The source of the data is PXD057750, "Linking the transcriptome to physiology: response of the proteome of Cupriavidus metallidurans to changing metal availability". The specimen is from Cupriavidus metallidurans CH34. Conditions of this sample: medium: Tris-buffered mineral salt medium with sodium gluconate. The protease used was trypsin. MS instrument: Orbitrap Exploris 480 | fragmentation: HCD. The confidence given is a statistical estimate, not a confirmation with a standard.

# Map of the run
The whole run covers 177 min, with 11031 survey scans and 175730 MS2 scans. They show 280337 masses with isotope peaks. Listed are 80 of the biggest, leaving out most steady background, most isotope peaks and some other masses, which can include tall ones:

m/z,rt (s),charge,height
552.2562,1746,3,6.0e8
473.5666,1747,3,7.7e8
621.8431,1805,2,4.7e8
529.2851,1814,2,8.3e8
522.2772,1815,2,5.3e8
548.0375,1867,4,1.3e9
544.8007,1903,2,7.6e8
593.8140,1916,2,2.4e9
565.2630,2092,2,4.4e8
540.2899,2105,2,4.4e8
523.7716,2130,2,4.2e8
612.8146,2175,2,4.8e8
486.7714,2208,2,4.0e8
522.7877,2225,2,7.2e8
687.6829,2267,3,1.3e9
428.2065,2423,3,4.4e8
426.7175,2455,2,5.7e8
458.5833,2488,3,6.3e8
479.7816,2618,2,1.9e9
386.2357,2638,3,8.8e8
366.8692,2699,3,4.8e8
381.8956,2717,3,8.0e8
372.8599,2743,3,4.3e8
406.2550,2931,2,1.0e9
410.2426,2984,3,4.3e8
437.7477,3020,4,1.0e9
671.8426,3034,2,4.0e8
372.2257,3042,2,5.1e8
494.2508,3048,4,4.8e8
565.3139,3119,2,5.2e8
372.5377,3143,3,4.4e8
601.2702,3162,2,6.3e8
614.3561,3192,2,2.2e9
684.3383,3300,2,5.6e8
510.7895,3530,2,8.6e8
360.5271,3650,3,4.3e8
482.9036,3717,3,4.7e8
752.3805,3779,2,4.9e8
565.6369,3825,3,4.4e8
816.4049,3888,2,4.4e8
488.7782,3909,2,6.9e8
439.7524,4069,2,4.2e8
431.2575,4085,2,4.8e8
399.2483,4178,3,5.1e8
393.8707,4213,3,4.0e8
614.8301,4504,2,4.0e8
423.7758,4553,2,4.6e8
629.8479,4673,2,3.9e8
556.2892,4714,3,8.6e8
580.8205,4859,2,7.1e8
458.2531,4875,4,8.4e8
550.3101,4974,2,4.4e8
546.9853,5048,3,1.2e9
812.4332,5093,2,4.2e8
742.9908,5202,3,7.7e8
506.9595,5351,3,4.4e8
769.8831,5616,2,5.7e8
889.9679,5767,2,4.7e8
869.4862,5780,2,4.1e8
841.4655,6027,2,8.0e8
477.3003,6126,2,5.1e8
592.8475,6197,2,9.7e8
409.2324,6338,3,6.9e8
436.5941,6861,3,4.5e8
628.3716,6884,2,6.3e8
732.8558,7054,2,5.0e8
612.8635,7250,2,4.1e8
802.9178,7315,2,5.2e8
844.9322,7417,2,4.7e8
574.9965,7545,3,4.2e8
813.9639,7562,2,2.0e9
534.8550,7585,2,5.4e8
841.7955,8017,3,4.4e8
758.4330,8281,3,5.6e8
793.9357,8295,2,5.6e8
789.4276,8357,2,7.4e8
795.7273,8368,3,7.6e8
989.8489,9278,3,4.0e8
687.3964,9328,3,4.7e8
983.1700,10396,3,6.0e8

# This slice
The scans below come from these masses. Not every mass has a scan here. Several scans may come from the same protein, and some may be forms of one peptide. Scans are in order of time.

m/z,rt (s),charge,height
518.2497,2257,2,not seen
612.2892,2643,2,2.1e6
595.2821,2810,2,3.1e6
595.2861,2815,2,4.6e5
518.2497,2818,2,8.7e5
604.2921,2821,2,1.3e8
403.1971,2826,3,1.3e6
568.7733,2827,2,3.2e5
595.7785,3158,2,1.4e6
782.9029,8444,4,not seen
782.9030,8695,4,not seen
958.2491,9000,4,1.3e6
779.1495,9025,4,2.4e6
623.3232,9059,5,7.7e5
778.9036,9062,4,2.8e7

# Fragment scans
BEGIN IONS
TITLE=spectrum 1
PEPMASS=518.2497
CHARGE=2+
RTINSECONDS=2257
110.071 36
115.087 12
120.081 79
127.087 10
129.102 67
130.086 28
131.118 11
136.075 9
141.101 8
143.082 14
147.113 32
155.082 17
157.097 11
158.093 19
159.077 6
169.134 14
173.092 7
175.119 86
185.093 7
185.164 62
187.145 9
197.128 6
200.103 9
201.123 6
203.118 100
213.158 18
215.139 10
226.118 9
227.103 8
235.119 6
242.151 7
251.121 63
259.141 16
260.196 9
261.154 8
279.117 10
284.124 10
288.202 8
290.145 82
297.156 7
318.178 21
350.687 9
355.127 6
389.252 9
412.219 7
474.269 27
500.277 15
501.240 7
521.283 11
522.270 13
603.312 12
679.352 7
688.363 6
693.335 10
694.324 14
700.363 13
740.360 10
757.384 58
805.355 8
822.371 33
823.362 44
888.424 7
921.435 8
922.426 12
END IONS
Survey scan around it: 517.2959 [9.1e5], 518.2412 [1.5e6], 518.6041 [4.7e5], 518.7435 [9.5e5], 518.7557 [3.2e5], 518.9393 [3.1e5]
Identified fragments: 120.081 (immonium F) | 129.102 (y1-H2O) | 251.121 (a2) | 757.384 (y8) | 147.113 (y1) | 130.086 (y1-NH3) | 474.269 (y5) | 318.178 (y3) | 700.363 (y7) | 603.312 (y6) | 740.360 (y8-NH3) | 279.117 (b2) | 284.124 (GPE internal) | 350.687 (y7 2+) | 261.154 (y2) | 888.424 (y9)
Rank 1: FMGPEGVGNK
Estimated probability: 0.99

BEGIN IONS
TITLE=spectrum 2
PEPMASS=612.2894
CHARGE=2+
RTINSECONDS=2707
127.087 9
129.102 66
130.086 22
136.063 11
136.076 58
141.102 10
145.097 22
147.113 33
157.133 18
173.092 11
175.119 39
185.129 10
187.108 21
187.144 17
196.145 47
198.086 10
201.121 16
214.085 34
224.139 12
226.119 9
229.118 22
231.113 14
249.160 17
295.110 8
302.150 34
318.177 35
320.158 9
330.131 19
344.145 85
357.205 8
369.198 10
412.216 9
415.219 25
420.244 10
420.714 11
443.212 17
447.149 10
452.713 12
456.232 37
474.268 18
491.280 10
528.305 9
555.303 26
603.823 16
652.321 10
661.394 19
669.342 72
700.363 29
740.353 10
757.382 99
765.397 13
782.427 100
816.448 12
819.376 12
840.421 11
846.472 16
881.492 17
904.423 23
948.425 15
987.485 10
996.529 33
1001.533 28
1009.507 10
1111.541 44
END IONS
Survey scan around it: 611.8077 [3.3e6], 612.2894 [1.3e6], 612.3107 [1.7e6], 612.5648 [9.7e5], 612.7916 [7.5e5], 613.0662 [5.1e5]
Compared with scan 1, the neutral mass is about 188.08 Da heavier. Recurring here: scan 1's y1, y3, y5, y7 and y8.
Identified fragments: 757.382 (y8) | 129.102 (y1-H2O) | 318.177 (y3) | 302.150 (b3-H2O) | 147.113 (y1) | 700.363 (y7) | 904.423 (y9) | 145.097 (a2) | 130.086 (y1-NH3) | 474.268 (y5) | 452.713 (y9 2+) | 420.714 (y9-CH4SO 2+) | 173.092 (b2) | 840.421 (y9-CH4SO) | 740.353 (y8-NH3) | 987.485 (y10-CH4SO) | 320.158 (b3)
Rank 1: ATFM[Oxidation]GPEGVGNK
Estimated probability: 0.99

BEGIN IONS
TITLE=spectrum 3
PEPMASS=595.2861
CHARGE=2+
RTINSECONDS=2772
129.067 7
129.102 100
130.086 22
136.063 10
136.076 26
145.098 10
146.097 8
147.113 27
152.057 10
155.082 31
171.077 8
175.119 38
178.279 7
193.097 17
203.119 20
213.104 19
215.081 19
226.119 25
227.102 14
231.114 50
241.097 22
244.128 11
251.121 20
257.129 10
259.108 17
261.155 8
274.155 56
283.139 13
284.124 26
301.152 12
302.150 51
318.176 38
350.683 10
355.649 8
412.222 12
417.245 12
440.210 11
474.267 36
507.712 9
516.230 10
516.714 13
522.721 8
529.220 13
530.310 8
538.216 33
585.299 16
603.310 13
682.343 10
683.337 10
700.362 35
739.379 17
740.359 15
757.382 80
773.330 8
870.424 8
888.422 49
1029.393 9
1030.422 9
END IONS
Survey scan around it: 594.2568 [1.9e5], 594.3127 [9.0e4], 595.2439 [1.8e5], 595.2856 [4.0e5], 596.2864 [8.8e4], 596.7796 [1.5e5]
Relative to scan 2, the neutral mass is about 34.01 Da lighter. The peaks in common include that scan's y1, y3, y5, y7 and y8.
Identified fragments: 129.102 (y1-H2O) | 757.382 (y8) | 274.155 (a3) | 302.150 (b3) | 231.114 (T[Dehydrated]F internal) | 888.422 (y9) | 318.176 (y3) | 474.267 (y5) | 700.362 (y7) | 155.082 (b2) | 147.113 (y1) | 284.124 (GPE internal) | 130.086 (y1-NH3) | 203.119 (T[Dehydrated]F-CO internal) | 213.104 (T[Dehydrated]F-H2O internal) | 739.379 (y8-H2O) | 585.299 (y6-H2O) | 740.359 (y8-NH3) | 227.102 (PE internal) | 603.310 (y6) | 417.245 (y4) | 301.152 (y3-NH3) | 244.128 (y2-NH3) | 350.683 (y7 2+) | 683.337 (y7-NH3) | 773.330 (b8) | 261.155 (y2)
Rank 1: AT[Dehydrated]FMGPEGVGNK
Estimated probability: 0.85
Other possibilities: another sequence or form - 0.15

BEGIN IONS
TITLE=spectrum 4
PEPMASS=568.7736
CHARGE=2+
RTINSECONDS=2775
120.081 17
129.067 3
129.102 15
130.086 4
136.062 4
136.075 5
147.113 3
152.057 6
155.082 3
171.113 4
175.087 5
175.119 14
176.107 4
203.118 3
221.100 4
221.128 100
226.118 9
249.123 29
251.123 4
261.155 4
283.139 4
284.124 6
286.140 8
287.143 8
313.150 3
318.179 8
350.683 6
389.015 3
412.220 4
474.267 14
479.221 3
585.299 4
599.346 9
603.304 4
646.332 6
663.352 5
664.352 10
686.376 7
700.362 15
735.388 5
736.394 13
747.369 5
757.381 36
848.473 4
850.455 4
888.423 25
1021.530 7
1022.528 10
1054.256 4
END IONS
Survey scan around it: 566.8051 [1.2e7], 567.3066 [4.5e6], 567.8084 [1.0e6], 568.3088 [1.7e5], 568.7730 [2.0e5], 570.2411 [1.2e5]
Against scan 1, this peptide measures about 101.05 Da heavier. Recurring here: scan 1's y2, y3, y5, y6, y7, y7 2+, y8 and y9.
Identified fragments: 221.128 (a2) | 757.381 (y8) | 249.123 (b2) | 888.423 (y9) | 120.081 (immonium F) | 129.102 (y1-H2O) | 700.362 (y7) | 474.267 (y5) | 318.179 (y3) | 286.140 (EGV internal) | 284.124 (GPE internal) | 350.683 (y7 2+) | 603.304 (y6) | 261.155 (y2) | 130.086 (y1-NH3) | 585.299 (y6-H2O) | 147.113 (y1) | 155.082 (GP internal)
Rank 1: TFMGPEGVGNK
Estimated probability: 0.99

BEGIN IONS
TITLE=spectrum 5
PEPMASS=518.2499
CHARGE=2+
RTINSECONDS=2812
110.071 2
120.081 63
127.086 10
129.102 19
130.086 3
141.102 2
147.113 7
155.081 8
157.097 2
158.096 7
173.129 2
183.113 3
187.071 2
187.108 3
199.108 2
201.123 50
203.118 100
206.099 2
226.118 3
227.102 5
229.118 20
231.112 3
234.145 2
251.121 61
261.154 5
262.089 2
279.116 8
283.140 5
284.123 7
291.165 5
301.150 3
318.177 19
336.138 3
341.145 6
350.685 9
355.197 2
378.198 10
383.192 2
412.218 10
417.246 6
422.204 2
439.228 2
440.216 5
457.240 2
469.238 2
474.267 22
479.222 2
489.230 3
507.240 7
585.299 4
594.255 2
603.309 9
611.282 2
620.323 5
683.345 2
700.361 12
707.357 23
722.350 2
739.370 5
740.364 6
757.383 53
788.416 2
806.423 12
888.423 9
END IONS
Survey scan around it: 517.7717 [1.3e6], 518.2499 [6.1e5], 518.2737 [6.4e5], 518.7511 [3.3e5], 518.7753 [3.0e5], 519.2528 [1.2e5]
The same precursor as scan 1, but 9 min later. The peaks in common include scan 1's y2, y3, y5, y6, y7, y7 2+, y8 and y9.
Identified fragments: 120.081 (immonium F) | 251.121 (a2) | 757.383 (y8) | 474.267 (y5) | 318.177 (y3) | 129.102 (y1-H2O) | 700.361 (y7) | 127.086 (GP-CO internal) | 603.309 (y6) | 888.423 (y9) | 350.685 (y7 2+) | 279.116 (b2) | 155.081 (GP internal) | 284.123 (GPE internal) | 147.113 (y1) | 417.246 (y4) | 740.364 (y8-NH3) | 341.145 (GPEG internal) | 739.370 (y8-H2O) | 440.216 (PEGVG internal) | 227.102 (PE internal) | 261.154 (y2) | 585.299 (y6-H2O) | 130.086 (y1-NH3) | 301.150 (y3-NH3) | 336.138 (b3) | 157.097 (GV internal) | 199.108 (PE-CO internal) | 187.071 (EG internal) | 383.192 (PEGV internal) | 457.240 (y5-NH3)
Rank 1: FMGPEGVGNK
Estimated probability: 0.99

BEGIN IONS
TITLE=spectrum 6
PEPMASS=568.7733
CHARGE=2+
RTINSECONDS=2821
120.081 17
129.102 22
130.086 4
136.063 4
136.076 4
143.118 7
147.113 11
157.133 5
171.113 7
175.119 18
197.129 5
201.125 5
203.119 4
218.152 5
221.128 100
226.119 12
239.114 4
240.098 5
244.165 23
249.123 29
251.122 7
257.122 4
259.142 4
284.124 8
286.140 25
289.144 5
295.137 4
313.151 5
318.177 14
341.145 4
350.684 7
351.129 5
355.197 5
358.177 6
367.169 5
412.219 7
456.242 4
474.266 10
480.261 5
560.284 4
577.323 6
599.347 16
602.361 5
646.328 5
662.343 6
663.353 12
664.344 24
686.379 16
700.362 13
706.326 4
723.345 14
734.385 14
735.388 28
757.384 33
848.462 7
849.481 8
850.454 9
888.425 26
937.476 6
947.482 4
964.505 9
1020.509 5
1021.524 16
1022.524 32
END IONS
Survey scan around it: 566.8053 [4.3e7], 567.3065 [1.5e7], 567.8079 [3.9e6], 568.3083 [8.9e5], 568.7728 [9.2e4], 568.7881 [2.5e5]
The same precursor as scan 4. Shared peaks include scan 4's b2, y1, y3, y5, y7, y7 2+, y8 and y9.
Identified fragments: 221.128 (a2) | 757.384 (y8) | 249.123 (b2) | 888.425 (y9) | 286.140 (EGV internal) | 129.102 (y1-H2O) | 120.081 (immonium F) | 318.177 (y3) | 700.362 (y7) | 147.113 (y1) | 474.266 (y5) | 284.124 (GPE internal) | 350.684 (y7 2+) | 341.145 (GPEG internal) | 130.086 (y1-NH3)
Rank 1: TFMGPEGVGNK
Estimated probability: 0.99

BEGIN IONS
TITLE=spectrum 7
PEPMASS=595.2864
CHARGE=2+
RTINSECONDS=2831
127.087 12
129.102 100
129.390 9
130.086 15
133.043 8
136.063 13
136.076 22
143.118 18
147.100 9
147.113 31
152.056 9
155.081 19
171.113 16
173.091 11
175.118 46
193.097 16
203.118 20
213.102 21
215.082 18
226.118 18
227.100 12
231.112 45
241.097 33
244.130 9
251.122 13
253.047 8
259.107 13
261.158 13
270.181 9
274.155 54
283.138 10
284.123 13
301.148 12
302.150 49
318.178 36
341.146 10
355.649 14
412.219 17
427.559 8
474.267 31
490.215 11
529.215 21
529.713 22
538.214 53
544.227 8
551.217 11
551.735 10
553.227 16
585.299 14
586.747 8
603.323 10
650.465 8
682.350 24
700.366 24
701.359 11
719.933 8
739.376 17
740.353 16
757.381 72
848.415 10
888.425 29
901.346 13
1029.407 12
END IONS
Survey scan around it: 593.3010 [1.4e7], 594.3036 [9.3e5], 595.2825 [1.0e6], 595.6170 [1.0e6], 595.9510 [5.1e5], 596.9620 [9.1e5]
Same precursor as scan 3. Recurring here: that scan's b3, y1, y2, y3, y5, y7, y8 and y9.
Identified fragments: 129.102 (y1-H2O) | 757.381 (y8) | 274.155 (a3) | 302.150 (b3) | 318.178 (y3) | 474.267 (y5) | 147.113 (y1) | 888.425 (y9) | 682.350 (y7-H2O) | 700.366 (y7) | 155.081 (b2) | 739.376 (y8-H2O) | 740.353 (y8-NH3) | 130.086 (y1-NH3) | 585.299 (y6-H2O) | 284.123 (GPE internal) | 261.158 (y2) | 127.087 (a2) | 301.148 (y3-NH3) | 490.215 (b5) | 341.146 (GPEG internal) | 244.130 (y2-NH3)
Rank 1: AT[Dehydrated]FMGPEGVGNK
Estimated probability: 0.75
Other possibilities: another sequence or form - 0.25

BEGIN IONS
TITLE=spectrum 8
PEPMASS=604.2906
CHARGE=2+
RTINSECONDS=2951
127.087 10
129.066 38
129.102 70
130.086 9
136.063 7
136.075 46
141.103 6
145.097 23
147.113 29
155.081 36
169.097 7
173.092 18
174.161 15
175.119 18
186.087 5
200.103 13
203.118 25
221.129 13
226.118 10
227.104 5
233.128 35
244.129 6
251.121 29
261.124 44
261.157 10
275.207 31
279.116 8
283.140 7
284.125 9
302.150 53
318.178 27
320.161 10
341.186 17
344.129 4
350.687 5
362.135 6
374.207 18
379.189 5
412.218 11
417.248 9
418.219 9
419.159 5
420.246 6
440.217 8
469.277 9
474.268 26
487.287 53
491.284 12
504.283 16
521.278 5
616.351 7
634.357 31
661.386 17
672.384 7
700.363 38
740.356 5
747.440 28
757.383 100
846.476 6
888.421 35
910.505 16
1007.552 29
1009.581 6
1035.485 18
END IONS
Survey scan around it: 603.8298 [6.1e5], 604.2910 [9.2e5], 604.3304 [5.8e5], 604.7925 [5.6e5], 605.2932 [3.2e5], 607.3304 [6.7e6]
Against scan 2, this peptide measures about 16.00 Da lighter. Recurring here: that scan's b2, b3, y1, y3, y5, y7 and y8. Moved by the same mass: that scan's y9 to 888.421.
Identified fragments: 757.383 (y8) | 129.102 (y1-H2O) | 302.150 (b3-H2O) | 700.363 (y7) | 155.081 (b2-H2O) | 888.421 (y9) | 147.113 (y1) | 318.178 (y3) | 474.268 (y5) | 145.097 (a2) | 173.092 (b2) | 1035.485 (y10) | 320.161 (b3) | 261.157 (y2) | 130.086 (y1-NH3) | 417.248 (y4) | 284.125 (GPE internal) | 440.217 (PEGVG internal) | 244.129 (y2-NH3) | 350.687 (y7 2+) | 740.356 (y8-NH3)
Rank 1: ATFMGPEGVGNK
Estimated probability: 0.99

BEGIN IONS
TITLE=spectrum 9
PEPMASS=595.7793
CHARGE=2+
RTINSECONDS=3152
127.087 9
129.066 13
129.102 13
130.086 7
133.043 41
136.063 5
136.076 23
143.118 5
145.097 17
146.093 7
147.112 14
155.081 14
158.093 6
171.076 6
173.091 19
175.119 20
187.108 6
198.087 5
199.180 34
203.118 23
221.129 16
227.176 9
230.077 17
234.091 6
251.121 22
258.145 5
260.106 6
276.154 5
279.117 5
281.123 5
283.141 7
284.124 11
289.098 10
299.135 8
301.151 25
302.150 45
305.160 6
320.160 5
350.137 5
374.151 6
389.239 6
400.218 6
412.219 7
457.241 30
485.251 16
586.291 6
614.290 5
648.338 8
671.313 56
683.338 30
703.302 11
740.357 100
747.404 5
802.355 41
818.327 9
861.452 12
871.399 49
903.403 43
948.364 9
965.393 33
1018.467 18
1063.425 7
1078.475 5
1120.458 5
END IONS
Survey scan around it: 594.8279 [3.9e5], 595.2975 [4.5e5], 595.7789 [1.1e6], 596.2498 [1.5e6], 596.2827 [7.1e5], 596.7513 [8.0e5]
Relative to scan 8, this peptide measures about 17.02 Da lighter. Recurring here: that scan's b2, b3 and y1. Moved by the same mass: scan 8's y3 to 301.151, y4 to 400.218, y5 to 457.241, y7 to 683.338, y8 to 740.357.
Identified fragments: 740.357 (y8) | 871.399 (y9) | 302.150 (b3-H2O) | 683.338 (y7) | 457.241 (y5) | 301.151 (y3) | 173.091 (b2) | 1018.467 (y10) | 145.097 (a2) | 155.081 (b2-H2O) | 147.112 (y1) | 129.102 (y1-H2O) | 284.124 (y3-NH3) | 283.141 (y3-H2O) | 130.086 (y1-NH3) | 400.218 (y4) | 586.291 (y6) | 320.160 (b3)
Rank 1: ATFMGPEGVGN[Ammonia-loss]K
Estimated probability: 0.75
Other possibilities: another sequence or form - 0.25

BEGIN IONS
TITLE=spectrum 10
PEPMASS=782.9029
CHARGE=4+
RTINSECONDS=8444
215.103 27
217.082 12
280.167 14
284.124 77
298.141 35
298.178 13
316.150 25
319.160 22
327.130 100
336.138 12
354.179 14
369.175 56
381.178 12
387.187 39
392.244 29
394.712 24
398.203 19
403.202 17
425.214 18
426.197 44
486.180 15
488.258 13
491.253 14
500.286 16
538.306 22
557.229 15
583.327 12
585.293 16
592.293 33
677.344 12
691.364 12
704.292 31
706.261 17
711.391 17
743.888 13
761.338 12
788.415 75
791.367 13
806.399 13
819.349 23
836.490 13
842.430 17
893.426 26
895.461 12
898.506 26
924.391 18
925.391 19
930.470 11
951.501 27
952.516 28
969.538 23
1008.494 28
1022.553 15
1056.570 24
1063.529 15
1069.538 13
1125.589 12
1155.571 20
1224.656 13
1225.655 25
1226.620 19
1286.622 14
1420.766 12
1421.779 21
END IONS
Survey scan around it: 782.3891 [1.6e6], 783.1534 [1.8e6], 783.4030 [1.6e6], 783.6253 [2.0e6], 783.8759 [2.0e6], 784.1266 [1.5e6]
Identified fragments: 284.124 (PAD internal) | 369.175 (b4-H2O) | 387.187 (b4) | 298.141 (b3-H2O) | 392.244 (y8 2+) | 952.516 (y10-NH3) | 215.103 (b2) | 898.506 (y9) | 316.150 (b3) | 1056.570 (y11) | 969.538 (y10) | 425.214 (PANAA internal) | 842.430 (y17-NH3 2+) | 354.179 (PANA internal) | 743.888 (y15 2+)
Rank 1: DVTAIAGPASEGM[Oxidation]LVTLPADFSADPANAALVK
Estimated probability: 0.90

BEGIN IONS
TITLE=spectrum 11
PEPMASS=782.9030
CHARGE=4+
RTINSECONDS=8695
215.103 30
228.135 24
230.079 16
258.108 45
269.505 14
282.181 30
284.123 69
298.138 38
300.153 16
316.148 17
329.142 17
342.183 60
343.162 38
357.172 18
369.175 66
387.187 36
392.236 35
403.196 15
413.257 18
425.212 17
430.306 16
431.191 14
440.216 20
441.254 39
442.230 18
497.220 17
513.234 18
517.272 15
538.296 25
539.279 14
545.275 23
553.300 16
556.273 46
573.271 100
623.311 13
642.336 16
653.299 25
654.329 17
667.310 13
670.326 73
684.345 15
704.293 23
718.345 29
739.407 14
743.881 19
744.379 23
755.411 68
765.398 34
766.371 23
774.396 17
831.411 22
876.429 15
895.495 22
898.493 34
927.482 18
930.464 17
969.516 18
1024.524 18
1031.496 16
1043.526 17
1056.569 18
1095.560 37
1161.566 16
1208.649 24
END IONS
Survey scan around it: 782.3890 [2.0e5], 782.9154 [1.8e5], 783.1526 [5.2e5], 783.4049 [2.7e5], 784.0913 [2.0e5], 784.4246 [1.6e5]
Same precursor as scan 10, but 4 min later. Recurring here: scan 10's b2, b3, b4, y8 2+, y9, y11 and y15 2+.
Identified fragments: 369.175 (b4-H2O) | 298.138 (b3-H2O) | 387.187 (b4) | 392.236 (y8 2+) | 898.493 (y9) | 215.103 (b2) | 744.379 (y15 2+ isotope) | 743.881 (y15 2+) | 1056.569 (y11) | 1043.526 (p 3+) | 316.148 (b3) | 430.306 (y4) | 553.300 (b6-H2O)
Rank 1: DVTAIAGPASEGM[Oxidation]LVTLPADFSADPANAALVK
Estimated probability: 0.90

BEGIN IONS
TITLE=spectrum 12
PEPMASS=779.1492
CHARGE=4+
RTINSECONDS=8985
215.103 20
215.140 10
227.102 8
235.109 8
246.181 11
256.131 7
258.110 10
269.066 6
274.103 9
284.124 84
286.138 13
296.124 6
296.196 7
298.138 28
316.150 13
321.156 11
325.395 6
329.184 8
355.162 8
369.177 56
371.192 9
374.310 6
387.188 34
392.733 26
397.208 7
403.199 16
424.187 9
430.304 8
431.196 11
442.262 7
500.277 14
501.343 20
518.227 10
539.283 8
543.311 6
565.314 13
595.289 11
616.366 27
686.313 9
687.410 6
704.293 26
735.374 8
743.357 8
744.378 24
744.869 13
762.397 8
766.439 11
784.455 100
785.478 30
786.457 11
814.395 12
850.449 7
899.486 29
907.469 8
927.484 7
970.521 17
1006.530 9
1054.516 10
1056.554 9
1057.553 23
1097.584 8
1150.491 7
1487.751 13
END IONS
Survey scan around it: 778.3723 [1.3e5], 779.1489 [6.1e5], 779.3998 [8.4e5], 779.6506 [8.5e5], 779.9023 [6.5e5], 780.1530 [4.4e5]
Against scan 10, this peptide measures about 15.01 Da lighter. The peaks in common include scan 10's b2, b3 and b4.
Identified fragments: 784.455 (y8) | 284.124 (PAD internal) | 369.177 (b4-H2O) | 387.188 (b4) | 899.486 (y9) | 298.138 (b3-H2O) | 616.366 (y6) | 392.733 (y8 2+) | 744.378 (y15 2+) | 1057.553 (y11) | 215.103 (b2) | 501.343 (y5) | 970.521 (y10) | 500.277 (b5) | 1487.751 (y15) | 316.150 (b3) | 431.196 (EGML internal) | 246.181 (y2) | 215.140 (TL internal) | 518.227 (PADFS internal) | 258.110 (AN[Deamidated]A internal) | 274.103 (SEG internal) | 371.192 (N[Deamidated]AAL internal) | 539.283 (PAN[Deamidated]AAL internal) | 235.109 (FS internal) | 430.304 (y4) | 735.374 (y15-H2O 2+) | 355.162 (ADPA internal) | 397.208 (LPAD internal) | 256.131 (PAS internal) | 687.410 (y7)
Rank 1: DVTAIAGPASEGMLVTLPADFSADPAN[Deamidated]AALVK
Estimated probability: 0.90

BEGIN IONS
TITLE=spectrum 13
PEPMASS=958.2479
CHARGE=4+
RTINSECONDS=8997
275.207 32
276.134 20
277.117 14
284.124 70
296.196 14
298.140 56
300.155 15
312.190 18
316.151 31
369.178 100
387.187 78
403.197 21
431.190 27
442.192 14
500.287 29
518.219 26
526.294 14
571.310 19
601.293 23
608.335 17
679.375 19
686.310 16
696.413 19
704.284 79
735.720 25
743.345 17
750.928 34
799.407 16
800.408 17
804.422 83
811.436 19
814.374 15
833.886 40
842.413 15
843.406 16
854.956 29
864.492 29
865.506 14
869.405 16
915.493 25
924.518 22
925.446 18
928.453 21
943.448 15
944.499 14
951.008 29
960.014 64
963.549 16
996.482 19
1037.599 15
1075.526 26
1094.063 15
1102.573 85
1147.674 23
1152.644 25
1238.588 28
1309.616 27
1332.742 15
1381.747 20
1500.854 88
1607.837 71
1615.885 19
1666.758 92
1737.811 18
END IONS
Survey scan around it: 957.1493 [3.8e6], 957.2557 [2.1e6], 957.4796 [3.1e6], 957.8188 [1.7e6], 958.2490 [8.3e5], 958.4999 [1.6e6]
Identified fragments: 369.178 (b4-H2O) | 1500.854 (y14) | 1102.573 (y21 2+) | 387.187 (b4) | 284.124 (PAD internal) | 298.140 (b3-H2O) | 750.928 (y14 2+) | 275.207 (y2) | 316.151 (b3) | 864.492 (y7) | 431.190 (PADF internal) | 1147.674 (y10) | 571.310 (b6) | 679.375 (y6) | 1615.885 (y15) | 312.190 (TLP internal) | 608.335 (y5) | 963.549 (y8) | 1332.742 (y12) | 1094.063 (y21-NH3 2+) | 442.192 (PASEG internal)
Rank 1: DVTAIAGPASEGMLVTLPADFSADPANAALVK[Carbamidomethyl]AFADKK
Estimated probability: 0.40
Other possibilities: another sequence or form - 0.60

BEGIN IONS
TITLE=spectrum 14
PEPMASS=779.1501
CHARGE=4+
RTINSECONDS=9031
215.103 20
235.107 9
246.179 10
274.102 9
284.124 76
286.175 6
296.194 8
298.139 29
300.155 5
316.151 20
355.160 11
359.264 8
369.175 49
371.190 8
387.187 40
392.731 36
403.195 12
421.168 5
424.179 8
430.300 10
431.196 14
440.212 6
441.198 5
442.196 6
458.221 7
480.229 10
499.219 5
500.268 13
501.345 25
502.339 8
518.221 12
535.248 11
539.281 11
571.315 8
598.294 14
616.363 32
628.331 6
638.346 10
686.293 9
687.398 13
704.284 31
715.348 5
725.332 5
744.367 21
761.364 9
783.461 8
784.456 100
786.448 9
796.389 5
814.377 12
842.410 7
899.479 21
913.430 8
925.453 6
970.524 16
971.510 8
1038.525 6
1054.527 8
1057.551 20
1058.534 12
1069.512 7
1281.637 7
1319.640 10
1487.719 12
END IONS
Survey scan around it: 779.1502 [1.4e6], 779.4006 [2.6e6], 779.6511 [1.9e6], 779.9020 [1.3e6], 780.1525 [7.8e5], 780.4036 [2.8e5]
Same precursor as scan 12. Shared peaks include scan 12's y7, y8, y8 2+, y9, y10, y11, y15 and y15 2+.
Identified fragments: 784.456 (y8) | 284.124 (PAD internal) | 369.175 (b4-H2O) | 387.187 (b4) | 392.731 (y8 2+) | 616.363 (y6) | 298.139 (b3-H2O) | 501.345 (y5) | 899.479 (y9) | 744.367 (y15 2+) | 316.151 (b3) | 1057.551 (y11) | 215.103 (b2) | 970.524 (y10) | 431.196 (EGML internal) | 687.398 (y7) | 500.268 (b5) | 518.221 (PADFS internal) | 1487.719 (y15) | 539.281 (PAN[Deamidated]AAL internal) | 355.160 (ADPA internal) | 1319.640 (y13) | 430.300 (y4) | 246.179 (y2) | 235.107 (FS internal) | 274.102 (SEG internal) | 571.315 (b6) | 371.190 (N[Deamidated]AAL internal) | 359.264 (y3) | 1069.512 (b12) | 1038.525 (p 3+) | 286.175 (TAI internal) | 628.331 (b7) | 421.168 (ADFS internal)
Rank 1: DVTAIAGPASEGMLVTLPADFSADPAN[Deamidated]AALVK
Estimated probability: 0.99

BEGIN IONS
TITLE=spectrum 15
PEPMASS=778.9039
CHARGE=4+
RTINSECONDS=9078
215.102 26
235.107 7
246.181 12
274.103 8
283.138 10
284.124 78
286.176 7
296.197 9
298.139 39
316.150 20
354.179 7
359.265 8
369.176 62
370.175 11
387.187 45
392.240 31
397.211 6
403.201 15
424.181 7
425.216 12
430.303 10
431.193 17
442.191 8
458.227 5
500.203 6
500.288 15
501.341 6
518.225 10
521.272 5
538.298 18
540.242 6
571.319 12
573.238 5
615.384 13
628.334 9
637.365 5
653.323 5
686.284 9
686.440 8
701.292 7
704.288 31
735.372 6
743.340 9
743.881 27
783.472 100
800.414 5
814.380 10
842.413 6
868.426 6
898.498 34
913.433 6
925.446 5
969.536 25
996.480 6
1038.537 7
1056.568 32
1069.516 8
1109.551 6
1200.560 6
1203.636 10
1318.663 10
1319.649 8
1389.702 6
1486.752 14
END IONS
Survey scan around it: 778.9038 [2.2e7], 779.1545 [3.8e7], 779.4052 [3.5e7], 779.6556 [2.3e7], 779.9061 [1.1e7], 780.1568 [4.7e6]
Against scan 12, this peptide measures about 0.98 Da lighter. The peaks in common include that scan's b2, b3, b4, y2, y4 and y5. Moved by the same mass, divided by the ion's charge: scan 12's y6 to 615.384, y8 to 783.472, y8 2+ to 392.240, y9 to 898.498, y10 to 969.536.
Identified fragments: 783.472 (y8) | 284.124 (PAD internal) | 369.176 (b4-H2O) | 387.187 (b4) | 298.139 (b3-H2O) | 898.498 (y9) | 1056.568 (y11) | 392.240 (y8 2+) | 743.881 (y15 2+) | 215.102 (b2) | 969.536 (y10) | 316.150 (b3) | 538.298 (PANAAL internal) | 431.193 (EGML internal) | 1486.752 (y15) | 615.384 (y6) | 246.181 (y2) | 425.216 (PANAA internal) | 1318.663 (y13) | 518.225 (PADFS internal) | 430.303 (y4) | 283.138 (PAN internal) | 1203.636 (y12) | 628.334 (b7) | 359.265 (y3) | 1069.516 (b12) | 274.103 (SEG internal) | 442.191 (PASEG internal) | 235.107 (FS internal) | 354.179 (PANA internal) | 286.176 (TAI internal) | 1389.702 (y14) | 501.341 (y5) | 397.211 (LPAD internal) | 1200.560 (b13) | 735.372 (y15-NH3 2+) | 573.238 (PASEGM internal)
Rank 1: DVTAIAGPASEGMLVTLPADFSADPANAALVK
Estimated probability: 0.99

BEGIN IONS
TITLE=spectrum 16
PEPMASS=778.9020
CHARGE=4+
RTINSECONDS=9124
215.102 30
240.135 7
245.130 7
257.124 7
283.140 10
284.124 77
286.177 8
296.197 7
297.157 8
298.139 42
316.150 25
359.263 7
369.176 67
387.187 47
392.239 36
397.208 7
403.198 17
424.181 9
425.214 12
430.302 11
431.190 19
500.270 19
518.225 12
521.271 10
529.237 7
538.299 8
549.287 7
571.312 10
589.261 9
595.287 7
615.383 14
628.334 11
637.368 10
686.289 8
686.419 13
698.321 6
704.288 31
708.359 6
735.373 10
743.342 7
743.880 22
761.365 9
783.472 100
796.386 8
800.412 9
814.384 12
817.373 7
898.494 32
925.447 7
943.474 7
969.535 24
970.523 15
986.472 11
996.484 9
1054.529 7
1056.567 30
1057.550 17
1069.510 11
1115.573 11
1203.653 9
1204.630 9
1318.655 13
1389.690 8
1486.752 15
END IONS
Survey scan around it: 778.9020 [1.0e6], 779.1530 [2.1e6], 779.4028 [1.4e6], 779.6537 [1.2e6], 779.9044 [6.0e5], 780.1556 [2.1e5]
Same precursor as scan 15. Recurring here: that scan's y8 2+, y9, y10, y11, y13, y14, y15 and y15 2+.
Identified fragments: 783.472 (y8) | 284.124 (PAD internal) | 369.176 (b4-H2O) | 387.187 (b4) | 298.139 (b3-H2O) | 392.239 (y8 2+) | 898.494 (y9) | 215.102 (b2) | 1056.567 (y11) | 316.150 (b3) | 969.535 (y10) | 743.880 (y15 2+) | 500.270 (b5) | 431.190 (PADF internal) | 1486.752 (y15) | 615.383 (y6) | 1318.655 (y13) | 686.419 (y7) | 518.225 (PADFS internal) | 425.214 (PANAA internal) | 628.334 (b7) | 1115.573 (y22 2+) | 1069.510 (b12) | 430.302 (y4) | 735.373 (y15-NH3 2+) | 283.140 (PAN internal) | 571.312 (b6) | 800.412 (y16 2+) | 589.261 (PADFSA internal) | 538.299 (PANAAL internal) | 286.177 (TAI internal) | 297.157 (AGPA internal) | 1389.690 (y14) | 257.124 (ANA internal) | 245.130 (ML internal) | 359.263 (y3) | 397.208 (LPAD internal)
Rank 1: DVTAIAGPASEGMLVTLPADFSADPANAALVK
Estimated probability: 0.99

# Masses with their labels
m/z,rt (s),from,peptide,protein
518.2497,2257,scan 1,FMGPEGVGNK,livK1
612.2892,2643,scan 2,ATFM[Oxidation]GPEGVGNK,livK1
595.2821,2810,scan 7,AT[Dehydrated]FMGPEGVGNK (uncertain),"livK1, if the peptide is right"
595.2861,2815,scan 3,AT[Dehydrated]FMGPEGVGNK,livK1
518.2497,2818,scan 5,FMGPEGVGNK,livK1
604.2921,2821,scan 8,ATFMGPEGVGNK,livK1
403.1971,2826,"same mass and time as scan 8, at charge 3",ATFMGPEGVGNK,livK1
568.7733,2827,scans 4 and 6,TFMGPEGVGNK,livK1
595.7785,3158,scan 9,ATFMGPEGVGN[Ammonia-loss]K (uncertain),"livK1, if the peptide is right"
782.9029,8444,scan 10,DVTAIAGPASEGM[Oxidation]LVTLPADFSADPANAALVK,livK1
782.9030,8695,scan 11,DVTAIAGPASEGM[Oxidation]LVTLPADFSADPANAALVK,livK1
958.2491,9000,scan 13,DVTAIAGPASEGMLVTLPADFSADPANAALVK[Carbamidomethyl]AFADKK (only a guess),"livK1, if the peptide is right"
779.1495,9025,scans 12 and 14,DVTAIAGPASEGMLVTLPADFSADPAN[Deamidated]AALVK,livK1
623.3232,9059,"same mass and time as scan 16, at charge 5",DVTAIAGPASEGMLVTLPADFSADPANAALVK,livK1
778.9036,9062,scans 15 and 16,DVTAIAGPASEGMLVTLPADFSADPANAALVK,livK1

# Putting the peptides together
- Scans 1, 2, 3, 4, 5, 6, 8, 10, 11, 12, 14, 15 and 16: 4 peptides of Leucine/isoleucine/valine transporter subunit, periplasmic-binding component of ABC superfamily (livK1, Q1LKG9). These scans cover residues 249-292 of its 375 residues. Scans 7, 9 and 13 may belong here too.